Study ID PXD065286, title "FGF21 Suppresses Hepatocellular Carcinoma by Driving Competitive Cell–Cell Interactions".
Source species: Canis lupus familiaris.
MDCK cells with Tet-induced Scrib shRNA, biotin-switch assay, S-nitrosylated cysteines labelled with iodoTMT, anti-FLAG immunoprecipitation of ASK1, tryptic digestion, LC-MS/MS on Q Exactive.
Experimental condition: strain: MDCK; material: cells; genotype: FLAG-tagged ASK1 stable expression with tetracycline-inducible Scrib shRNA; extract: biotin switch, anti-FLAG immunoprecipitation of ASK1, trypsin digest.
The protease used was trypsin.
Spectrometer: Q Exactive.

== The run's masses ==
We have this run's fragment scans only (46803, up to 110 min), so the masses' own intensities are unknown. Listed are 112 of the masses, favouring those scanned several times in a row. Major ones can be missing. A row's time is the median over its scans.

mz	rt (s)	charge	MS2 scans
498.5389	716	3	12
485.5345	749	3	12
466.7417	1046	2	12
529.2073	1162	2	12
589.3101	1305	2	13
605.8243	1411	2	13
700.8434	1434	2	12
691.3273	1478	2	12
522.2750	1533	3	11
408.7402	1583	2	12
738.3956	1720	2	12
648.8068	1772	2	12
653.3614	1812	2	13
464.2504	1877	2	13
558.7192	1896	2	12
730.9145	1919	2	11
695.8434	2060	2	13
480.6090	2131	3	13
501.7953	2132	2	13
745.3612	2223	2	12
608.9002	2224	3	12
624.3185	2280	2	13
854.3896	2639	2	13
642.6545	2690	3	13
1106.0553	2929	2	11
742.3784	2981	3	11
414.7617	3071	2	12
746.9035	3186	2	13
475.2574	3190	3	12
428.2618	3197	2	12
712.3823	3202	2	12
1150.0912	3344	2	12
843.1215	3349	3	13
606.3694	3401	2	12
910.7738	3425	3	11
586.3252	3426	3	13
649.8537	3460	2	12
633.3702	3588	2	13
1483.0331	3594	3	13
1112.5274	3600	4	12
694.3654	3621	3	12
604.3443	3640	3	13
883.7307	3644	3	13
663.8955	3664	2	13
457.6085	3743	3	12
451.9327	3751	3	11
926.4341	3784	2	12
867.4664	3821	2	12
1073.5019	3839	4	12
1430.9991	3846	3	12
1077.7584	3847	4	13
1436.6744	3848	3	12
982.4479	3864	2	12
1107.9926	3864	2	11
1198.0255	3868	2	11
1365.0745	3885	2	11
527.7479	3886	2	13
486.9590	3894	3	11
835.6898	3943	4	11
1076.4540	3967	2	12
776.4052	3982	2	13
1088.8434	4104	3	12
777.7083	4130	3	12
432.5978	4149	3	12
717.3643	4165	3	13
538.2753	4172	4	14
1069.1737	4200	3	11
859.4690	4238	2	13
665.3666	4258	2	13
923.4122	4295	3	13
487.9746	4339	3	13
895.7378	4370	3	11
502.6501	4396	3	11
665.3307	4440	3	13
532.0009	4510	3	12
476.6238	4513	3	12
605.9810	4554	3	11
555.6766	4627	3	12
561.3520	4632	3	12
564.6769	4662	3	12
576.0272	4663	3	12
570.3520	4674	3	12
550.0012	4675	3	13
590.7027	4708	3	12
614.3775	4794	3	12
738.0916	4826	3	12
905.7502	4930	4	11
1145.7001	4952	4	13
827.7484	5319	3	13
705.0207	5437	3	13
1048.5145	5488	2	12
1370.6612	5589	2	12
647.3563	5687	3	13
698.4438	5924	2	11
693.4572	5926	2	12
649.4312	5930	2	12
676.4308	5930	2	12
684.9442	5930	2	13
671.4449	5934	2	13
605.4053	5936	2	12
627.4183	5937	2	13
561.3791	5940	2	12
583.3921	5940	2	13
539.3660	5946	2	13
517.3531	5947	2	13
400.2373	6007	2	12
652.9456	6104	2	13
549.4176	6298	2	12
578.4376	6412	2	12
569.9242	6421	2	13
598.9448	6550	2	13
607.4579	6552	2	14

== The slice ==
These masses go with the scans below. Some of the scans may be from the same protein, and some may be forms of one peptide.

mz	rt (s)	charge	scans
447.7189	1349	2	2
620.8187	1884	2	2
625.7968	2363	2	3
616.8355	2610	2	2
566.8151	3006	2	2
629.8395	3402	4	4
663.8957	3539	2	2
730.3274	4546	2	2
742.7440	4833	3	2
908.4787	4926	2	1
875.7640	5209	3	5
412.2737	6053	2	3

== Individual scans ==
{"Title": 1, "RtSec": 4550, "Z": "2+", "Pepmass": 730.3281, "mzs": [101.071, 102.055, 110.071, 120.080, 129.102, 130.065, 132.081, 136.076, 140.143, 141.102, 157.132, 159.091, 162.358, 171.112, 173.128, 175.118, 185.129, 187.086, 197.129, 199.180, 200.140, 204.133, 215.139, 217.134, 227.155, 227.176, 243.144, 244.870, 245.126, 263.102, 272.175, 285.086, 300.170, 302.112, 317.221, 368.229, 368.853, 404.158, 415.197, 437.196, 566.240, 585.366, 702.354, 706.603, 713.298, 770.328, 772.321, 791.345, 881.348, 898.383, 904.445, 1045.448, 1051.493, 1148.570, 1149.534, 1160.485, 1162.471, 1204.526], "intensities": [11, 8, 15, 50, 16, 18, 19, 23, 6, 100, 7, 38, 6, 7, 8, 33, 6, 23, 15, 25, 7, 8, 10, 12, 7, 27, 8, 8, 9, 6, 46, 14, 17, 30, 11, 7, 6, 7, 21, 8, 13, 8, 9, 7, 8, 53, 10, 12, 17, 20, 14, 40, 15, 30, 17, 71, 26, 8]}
Interpreted peaks:
101.07	immonium Q
102.06	immonium E
120.08	immonium F
159.09	immonium W
175.12	y1
263.10	internal-DF
272.18	a2
300.17	b2
302.11	internal-WD
415.20	b3
437.20	y3
566.24	y4
713.30	y5
770.33	y6
881.35	y7-NH3
898.38	y7
1045.45	y8
1160.49	y9
Possible sequences:
* LWDFQGFEC[+45.9877]IR | 0.90
Source protein: Platelet-activating factor acetylhydrolase IB subunit alpha (PAFAH1B1, A0A8C0Q2T5)

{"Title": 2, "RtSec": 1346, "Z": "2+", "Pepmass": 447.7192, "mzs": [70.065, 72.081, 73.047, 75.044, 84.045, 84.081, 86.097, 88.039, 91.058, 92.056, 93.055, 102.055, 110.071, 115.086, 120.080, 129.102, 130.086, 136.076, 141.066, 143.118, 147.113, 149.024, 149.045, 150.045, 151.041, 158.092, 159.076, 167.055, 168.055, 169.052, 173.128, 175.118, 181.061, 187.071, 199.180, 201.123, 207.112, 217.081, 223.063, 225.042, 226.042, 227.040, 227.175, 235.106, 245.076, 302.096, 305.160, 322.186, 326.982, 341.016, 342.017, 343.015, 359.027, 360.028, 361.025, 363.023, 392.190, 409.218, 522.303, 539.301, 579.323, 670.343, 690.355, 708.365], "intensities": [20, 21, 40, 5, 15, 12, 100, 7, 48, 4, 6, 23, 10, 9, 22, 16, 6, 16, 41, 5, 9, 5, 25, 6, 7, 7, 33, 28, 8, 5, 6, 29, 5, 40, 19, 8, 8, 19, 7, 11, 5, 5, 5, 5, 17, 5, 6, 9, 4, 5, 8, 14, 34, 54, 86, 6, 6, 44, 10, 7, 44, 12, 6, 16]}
Interpreted peaks:
84.05	immonium E-H2O
86.10	immonium L/I
88.04	immonium D
102.06	immonium E
120.08	immonium F
158.09	y1-NH3
159.08	a2
175.12	y1
187.07	b2
302.10	internal-DEG
305.16	y2-NH3
322.19	y2
392.19	y3-NH3
409.22	y3
522.30	y4
579.32	y5
690.36	y6-H2O
708.37	y6
Possible sequences:
* ADEGISFR | 0.99
Source protein: Peroxiredoxin-1 (PRDX1, A0A8P0N7B2)

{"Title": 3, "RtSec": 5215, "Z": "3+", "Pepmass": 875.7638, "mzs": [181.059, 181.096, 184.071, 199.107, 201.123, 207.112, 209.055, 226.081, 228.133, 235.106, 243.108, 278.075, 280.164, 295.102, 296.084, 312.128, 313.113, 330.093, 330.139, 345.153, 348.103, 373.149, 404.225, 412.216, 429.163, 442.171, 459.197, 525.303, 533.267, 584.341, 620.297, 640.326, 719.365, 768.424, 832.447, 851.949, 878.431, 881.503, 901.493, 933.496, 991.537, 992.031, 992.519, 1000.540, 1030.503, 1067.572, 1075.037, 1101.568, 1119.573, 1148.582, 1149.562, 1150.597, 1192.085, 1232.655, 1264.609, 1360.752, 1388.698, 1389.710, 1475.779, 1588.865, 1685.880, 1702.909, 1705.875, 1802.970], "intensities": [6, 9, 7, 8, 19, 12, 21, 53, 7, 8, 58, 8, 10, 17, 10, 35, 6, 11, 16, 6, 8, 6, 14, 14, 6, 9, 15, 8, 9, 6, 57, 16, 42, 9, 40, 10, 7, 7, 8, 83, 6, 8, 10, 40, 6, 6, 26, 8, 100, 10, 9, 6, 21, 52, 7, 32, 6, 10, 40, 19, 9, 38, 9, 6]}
Interpreted peaks:
181.10	internal-PT-H2O
199.11	internal-PT
201.12	internal-TV
207.11	internal-SF-CO
226.08	b2-NH3
228.13	internal-NL
235.11	internal-SF
243.11	b2
312.13	b3-H2O
313.11	b3-NH3
330.09	internal-C[+45.9877]PT-H2O
330.14	b3
348.10	internal-C[+45.9877]PT
404.23	y3
412.22	internal-PTVN
459.20	b4-H2O
525.30	internal-PTVNL
533.27	y4
620.30	y5
640.33	internal-PTVNLD
719.37	y6
832.45	y7
851.95	y14++
901.49	y15++
933.50	y8
991.54	y17-H2O++
992.03	y17-NH3++
1000.54	y17++
1075.04	y18++
1101.57	y9-H2O
1119.57	y9
1148.58	y19++
1192.09	y20++
1232.66	y10
1360.75	y11
1475.78	y12
1588.87	y13
1685.88	y14-NH3
1702.91	y14
Possible sequences:
* NQSFC[+45.9877]PTVNLDKLWTLVSEQTR | 0.90
Source protein: Large ribosomal subunit protein uL15 (LOC119877857, A0A8C0PGQ7)

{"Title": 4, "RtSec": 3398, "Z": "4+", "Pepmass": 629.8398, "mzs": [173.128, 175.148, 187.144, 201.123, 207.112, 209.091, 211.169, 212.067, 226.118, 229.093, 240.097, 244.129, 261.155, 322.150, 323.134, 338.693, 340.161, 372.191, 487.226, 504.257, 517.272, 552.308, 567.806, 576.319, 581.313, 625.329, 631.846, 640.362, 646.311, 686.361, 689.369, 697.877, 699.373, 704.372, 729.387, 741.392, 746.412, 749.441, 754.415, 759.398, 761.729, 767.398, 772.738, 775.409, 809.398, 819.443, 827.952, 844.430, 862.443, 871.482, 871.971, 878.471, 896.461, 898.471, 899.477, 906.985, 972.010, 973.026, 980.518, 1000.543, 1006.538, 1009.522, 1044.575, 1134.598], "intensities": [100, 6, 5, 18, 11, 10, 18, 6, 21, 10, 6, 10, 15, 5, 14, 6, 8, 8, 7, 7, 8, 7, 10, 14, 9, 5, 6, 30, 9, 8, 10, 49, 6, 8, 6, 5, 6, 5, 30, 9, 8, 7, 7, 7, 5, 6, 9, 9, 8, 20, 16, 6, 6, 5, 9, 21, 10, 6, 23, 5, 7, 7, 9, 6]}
Interpreted peaks: no assignments
Possible sequences: no reliable match

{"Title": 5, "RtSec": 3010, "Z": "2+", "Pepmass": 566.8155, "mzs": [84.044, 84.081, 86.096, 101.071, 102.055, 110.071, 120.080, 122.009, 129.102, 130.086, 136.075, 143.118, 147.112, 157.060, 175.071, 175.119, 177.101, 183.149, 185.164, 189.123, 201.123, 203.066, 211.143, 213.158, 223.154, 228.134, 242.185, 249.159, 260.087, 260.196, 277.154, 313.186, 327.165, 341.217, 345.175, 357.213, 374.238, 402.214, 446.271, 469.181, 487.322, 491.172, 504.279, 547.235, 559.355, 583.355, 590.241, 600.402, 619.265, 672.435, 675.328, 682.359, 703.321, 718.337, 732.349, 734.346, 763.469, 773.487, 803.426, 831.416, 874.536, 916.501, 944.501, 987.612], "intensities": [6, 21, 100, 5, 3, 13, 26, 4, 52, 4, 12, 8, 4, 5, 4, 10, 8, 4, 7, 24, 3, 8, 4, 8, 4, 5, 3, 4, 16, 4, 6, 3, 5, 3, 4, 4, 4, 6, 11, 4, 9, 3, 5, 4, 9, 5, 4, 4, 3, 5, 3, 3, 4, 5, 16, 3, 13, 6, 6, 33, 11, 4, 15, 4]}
Interpreted peaks:
84.08	immonium K-NH3
86.10	immonium L/I
189.12	y2
242.19	b2
583.36	b7
732.35	b8
803.43	a9
831.42	b9
916.50	a10
944.50	b10
Possible sequences:
* IKGVGGAC[+45.9877]VLVA | 0.90
Source protein: Large ribosomal subunit protein uL15 (LOC119877857, A0A8C0PGQ7)

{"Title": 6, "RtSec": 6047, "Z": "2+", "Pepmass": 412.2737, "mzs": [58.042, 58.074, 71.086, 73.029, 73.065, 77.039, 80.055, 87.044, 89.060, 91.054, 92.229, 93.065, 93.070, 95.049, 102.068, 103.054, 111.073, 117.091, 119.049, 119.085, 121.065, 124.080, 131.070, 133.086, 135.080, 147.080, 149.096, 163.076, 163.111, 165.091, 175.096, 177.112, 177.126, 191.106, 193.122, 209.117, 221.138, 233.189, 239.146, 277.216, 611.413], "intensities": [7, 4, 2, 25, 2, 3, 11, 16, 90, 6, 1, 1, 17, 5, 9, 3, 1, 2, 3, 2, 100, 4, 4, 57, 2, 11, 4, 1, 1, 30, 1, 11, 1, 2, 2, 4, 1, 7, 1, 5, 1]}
Interpreted peaks: no assignments
Possible sequences: unassigned

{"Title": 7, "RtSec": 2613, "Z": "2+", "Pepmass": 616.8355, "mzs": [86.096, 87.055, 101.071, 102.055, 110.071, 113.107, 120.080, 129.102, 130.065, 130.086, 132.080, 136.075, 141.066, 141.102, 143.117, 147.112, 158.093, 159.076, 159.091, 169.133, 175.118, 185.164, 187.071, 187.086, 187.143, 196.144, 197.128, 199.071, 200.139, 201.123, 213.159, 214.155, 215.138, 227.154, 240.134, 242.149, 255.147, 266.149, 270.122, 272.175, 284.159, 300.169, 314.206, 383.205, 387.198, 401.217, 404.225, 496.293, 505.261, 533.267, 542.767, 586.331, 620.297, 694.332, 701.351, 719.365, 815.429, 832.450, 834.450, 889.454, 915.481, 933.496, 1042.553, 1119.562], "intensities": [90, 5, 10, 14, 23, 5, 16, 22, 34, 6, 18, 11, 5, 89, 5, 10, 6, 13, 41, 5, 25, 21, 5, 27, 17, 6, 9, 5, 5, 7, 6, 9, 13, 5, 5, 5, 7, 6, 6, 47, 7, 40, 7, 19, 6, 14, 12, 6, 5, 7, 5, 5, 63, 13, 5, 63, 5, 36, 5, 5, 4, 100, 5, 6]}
Compared with scan 3, the neutral mass is about 1392.61 Da lighter. The peaks in common include that scan's y3, y4, y5, y6, y7 and y8.
Interpreted peaks:
86.10	immonium L/I
101.07	immonium Q
102.06	immonium E
158.09	y1-NH3
159.09	immonium W
175.12	y1
185.16	internal-LV-CO
187.14	internal-TL-CO
197.13	internal-TL-H2O
213.16	internal-LV
215.14	internal-TL
272.18	a2
300.17	b2
314.21	internal-TLV
383.21	b3-H2O
387.20	y3-NH3
401.22	b3
404.23	y3
496.29	b4-H2O
533.27	y4
620.30	y5
701.35	y6-H2O
719.37	y6
815.43	y7-NH3
832.45	y7
915.48	y8-H2O
933.50	y8
Possible sequences:
* LWTLVSEQTR | 0.99
Source protein: Large ribosomal subunit protein uL15 (LOC119877857, A0A8C0PGQ7)

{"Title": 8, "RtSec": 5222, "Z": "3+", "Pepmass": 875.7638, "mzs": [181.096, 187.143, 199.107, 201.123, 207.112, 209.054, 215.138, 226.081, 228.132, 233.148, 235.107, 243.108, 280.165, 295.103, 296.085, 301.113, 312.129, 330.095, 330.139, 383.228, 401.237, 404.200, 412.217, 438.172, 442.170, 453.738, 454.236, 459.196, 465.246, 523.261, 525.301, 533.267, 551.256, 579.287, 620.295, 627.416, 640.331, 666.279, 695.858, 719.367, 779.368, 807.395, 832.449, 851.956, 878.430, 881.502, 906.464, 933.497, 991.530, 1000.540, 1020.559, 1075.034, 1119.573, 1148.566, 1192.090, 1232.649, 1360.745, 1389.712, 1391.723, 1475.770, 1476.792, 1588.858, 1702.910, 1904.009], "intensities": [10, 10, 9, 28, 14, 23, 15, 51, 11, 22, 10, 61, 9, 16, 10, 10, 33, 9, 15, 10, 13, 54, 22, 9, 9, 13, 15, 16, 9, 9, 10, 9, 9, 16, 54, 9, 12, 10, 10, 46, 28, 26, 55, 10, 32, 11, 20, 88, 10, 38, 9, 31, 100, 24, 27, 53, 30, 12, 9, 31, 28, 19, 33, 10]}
Same precursor as scan 3 and at about the same time. The peaks in common include that scan's y12, y13, y14, y14++, y17++, y18++, y19++ and y20++.
Interpreted peaks:
181.10	internal-PT-H2O
187.14	internal-TL-CO
199.11	internal-PT
201.12	internal-TV
207.11	internal-SF-CO
215.14	internal-TL
226.08	b2-NH3
228.13	internal-NL
235.11	internal-SF
243.11	b2
312.13	b3-H2O
330.14	b3
401.24	internal-TLVS
412.22	internal-PTVN
459.20	b4-H2O
525.30	internal-PTVNL
533.27	y4
620.30	y5
640.33	internal-PTVNLD
719.37	y6
832.45	y7
851.96	y14++
933.50	y8
991.53	y17-H2O++
1000.54	y17++
1075.03	y18++
1119.57	y9
1148.57	y19++
1192.09	y20++
1232.65	y10
1360.75	y11
1475.77	y12
1588.86	y13
1702.91	y14
Possible sequences:
* NQSFC[+45.9877]PTVNLDKLWTLVSEQTR | 0.90
Source protein: Large ribosomal subunit protein uL15 (LOC119877857, A0A8C0PGQ7)

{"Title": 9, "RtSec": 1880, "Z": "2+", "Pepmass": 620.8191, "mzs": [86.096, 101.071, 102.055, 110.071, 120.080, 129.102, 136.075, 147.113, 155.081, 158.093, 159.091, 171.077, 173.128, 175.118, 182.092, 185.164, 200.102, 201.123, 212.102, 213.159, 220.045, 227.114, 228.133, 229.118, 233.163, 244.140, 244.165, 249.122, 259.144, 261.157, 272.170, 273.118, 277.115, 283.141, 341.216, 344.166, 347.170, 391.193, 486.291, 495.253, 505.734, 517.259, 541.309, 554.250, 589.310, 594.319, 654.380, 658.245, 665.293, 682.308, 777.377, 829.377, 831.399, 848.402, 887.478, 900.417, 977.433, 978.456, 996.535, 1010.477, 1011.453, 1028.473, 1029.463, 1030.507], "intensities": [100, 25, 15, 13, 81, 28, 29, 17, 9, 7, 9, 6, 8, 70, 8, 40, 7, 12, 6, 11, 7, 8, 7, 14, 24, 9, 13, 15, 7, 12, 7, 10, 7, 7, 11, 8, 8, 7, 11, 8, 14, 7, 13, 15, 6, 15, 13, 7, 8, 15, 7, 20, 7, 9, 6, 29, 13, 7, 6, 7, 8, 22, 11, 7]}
Interpreted peaks:
86.10	immonium L/I
101.07	immonium Q
120.08	immonium F
136.08	immonium Y
158.09	y1-NH3
175.12	y1
185.16	a2
200.10	internal-QA
213.16	b2
228.13	internal-VQ
273.12	y2-NH3
341.22	b3
347.17	internal-QAF
391.19	y3
505.73	y8-H2O++
541.31	b5-H2O
554.25	y4
665.29	y5-NH3
682.31	y5
829.38	y6
900.42	y7
1010.48	y8-H2O
1011.45	y8-NH3
1028.47	y8
Possible sequences:
* LVQAFQYTDR | 0.99
Source protein: a variant or close relative of Peroxiredoxin-1 (PRDX1, A0A8P0N7B2)

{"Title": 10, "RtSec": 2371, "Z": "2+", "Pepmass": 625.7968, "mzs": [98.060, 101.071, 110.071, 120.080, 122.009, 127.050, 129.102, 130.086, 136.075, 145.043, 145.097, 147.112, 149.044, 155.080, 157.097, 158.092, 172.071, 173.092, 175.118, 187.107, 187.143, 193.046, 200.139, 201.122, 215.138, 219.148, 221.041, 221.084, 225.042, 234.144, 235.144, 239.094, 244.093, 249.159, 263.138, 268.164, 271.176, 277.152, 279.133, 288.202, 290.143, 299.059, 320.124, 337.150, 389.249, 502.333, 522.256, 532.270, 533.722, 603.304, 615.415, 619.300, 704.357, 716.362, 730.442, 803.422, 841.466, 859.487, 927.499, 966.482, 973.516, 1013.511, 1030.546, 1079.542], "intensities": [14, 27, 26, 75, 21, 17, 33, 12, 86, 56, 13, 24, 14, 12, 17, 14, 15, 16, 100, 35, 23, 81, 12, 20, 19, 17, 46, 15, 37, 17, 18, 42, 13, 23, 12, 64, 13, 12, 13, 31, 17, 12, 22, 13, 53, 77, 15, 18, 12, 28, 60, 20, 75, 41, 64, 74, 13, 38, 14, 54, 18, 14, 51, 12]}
Interpreted peaks:
122.01	a1
158.09	y1-NH3
175.12	y1
193.05	a2
221.04	b2
271.18	y2-NH3
288.20	y2
389.25	y3
502.33	y4
615.42	y5
730.44	y6
841.47	y7-H2O
859.49	y7
1030.55	y9
Possible sequences:
* C[+45.9877]AGNEDIITLR | 0.90
Source protein: DNA sliding clamp PCNA (PCNA, A0A8C0QFQ6)
Probable second peptide in the scan: ATLYVTAIEDR, charge 2, m/z 626.33; its peaks: b2 173.09, y2 290.14, y4 532.27, y5 603.30, y6 704.36, y7 803.42, y8 966.48

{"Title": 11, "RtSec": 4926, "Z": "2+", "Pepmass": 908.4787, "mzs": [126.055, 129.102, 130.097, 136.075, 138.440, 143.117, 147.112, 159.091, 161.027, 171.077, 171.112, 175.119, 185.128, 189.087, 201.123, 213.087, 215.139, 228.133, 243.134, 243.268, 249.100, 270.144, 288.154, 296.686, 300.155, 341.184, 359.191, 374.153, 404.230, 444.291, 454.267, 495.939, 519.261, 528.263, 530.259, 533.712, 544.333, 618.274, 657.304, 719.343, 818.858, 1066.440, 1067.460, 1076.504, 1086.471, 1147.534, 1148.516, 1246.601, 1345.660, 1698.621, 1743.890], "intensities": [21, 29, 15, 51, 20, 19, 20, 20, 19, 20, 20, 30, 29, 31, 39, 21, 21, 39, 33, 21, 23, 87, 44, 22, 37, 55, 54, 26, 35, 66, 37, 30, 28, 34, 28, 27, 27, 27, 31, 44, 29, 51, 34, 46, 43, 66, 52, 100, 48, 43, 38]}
Interpreted peaks: no assignments
Possible sequences: unassigned

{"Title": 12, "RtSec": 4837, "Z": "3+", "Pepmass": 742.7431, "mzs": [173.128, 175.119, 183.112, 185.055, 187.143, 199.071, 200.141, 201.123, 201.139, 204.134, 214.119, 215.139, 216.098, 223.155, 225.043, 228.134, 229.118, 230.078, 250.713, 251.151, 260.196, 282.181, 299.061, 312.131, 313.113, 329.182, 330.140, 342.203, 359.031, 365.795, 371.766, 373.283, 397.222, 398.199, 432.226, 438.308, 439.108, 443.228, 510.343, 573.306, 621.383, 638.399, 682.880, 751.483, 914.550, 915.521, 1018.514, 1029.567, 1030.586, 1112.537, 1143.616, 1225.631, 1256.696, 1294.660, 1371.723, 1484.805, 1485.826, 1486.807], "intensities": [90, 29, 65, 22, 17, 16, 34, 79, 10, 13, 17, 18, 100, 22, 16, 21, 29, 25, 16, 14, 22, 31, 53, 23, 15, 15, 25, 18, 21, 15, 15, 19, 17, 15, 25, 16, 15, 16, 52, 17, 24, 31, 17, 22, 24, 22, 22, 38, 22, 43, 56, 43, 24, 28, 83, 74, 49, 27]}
Interpreted peaks:
173.13	a2
183.11	b2-H2O
187.14	y3++
200.14	internal-NI-CO
201.12	b2
214.12	internal-VN
216.10	internal-NT
223.16	internal-HI-CO
228.13	internal-NI
229.12	internal-ID
230.08	internal-ND
251.15	internal-HI
260.20	y2
282.18	b3-H2O
312.13	internal-NTN-H2O
329.18	internal-TNI
330.14	internal-NTN
342.20	internal-IID
373.28	y3
510.34	y4
638.40	y5
751.48	y6
914.55	y7
1029.57	y8
1143.62	y9
1256.70	y10
1294.66	b12-H2O
1371.72	y11
1484.81	y12
Possible sequences:
* VTVNTNIIDLNDYLQHILK | 0.99
Source protein: Coatomer subunit beta (COPB1, A0A8C0T686)

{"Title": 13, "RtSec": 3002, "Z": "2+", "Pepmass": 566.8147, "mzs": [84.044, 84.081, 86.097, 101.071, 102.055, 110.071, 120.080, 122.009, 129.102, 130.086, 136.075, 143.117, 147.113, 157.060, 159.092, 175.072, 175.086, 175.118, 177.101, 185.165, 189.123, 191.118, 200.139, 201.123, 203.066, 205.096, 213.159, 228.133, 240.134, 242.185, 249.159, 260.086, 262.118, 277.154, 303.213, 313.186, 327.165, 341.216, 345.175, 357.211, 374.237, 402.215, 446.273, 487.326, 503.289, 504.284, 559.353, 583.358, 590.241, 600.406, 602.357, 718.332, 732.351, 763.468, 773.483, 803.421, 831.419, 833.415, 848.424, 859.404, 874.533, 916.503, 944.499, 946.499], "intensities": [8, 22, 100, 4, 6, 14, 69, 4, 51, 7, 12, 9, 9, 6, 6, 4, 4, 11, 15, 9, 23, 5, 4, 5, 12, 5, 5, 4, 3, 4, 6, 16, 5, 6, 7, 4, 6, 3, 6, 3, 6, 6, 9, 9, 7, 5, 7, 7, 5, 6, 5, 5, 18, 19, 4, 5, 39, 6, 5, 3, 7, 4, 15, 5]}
The same precursor as scan 5 and at about the same time. Shared peaks include scan 5's b2, b7, b8, b9, b10 and y2.
Interpreted peaks:
84.08	immonium K-NH3
86.10	immonium L/I
189.12	y2
242.19	b2
583.36	b7
732.35	b8
803.42	a9
831.42	b9
916.50	a10
944.50	b10
Possible sequences:
* IKGVGGAC[+45.9877]VLVA | 0.90
Source protein: Large ribosomal subunit protein uL15 (LOC119877857, A0A8C0PGQ7)

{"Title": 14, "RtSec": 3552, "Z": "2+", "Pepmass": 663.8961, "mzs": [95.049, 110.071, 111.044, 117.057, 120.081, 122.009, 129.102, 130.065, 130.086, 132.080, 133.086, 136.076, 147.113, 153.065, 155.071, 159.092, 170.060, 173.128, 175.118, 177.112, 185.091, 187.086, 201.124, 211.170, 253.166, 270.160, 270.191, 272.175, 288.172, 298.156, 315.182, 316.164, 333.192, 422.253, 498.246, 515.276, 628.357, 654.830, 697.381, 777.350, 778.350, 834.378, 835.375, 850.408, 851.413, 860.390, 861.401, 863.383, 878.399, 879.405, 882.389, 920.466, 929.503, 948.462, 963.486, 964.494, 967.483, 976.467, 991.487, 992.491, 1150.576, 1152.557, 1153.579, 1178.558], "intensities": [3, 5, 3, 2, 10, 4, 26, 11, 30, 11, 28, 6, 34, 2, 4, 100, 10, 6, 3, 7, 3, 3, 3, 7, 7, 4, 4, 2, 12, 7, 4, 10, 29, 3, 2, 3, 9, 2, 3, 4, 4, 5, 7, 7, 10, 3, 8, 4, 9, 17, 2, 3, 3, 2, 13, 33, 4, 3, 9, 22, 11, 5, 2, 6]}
Interpreted peaks: no assignments
Possible sequences: unassigned

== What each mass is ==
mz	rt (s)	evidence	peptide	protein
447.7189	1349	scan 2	ADEGISFR	PRDX1
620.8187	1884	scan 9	LVQAFQYTDR	a variant or close relative of PRDX1
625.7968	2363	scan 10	C[+45.9877]AGNEDIITLR	PCNA
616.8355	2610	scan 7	LWTLVSEQTR	Large ribosomal subunit protein uL15 (A0A8C0PGQ7)
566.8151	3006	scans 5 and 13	IKGVGGAC[+45.9877]VLVA	Large ribosomal subunit protein uL15 (A0A8C0PGQ7)
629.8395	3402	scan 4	unassigned	-
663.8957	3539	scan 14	unassigned	-
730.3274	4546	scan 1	LWDFQGFEC[+45.9877]IR	PAFAH1B1
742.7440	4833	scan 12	VTVNTNIIDLNDYLQHILK	COPB1
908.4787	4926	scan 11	unassigned	-
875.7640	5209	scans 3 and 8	NQSFC[+45.9877]PTVNLDKLWTLVSEQTR	Large ribosomal subunit protein uL15 (A0A8C0PGQ7)
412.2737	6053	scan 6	unassigned	-

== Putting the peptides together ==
- Scans 2 and 9: 2 peptides of Peroxiredoxin-1 (PRDX1, A0A8P0N7B2) or of its close relatives.
- Scans 3, 5, 7, 8 and 13: 3 peptides of Large ribosomal subunit protein uL15 (LOC119877857, A0A8C0PGQ7). These scans cover residues 66-87 and 137-148 of its 148 residues.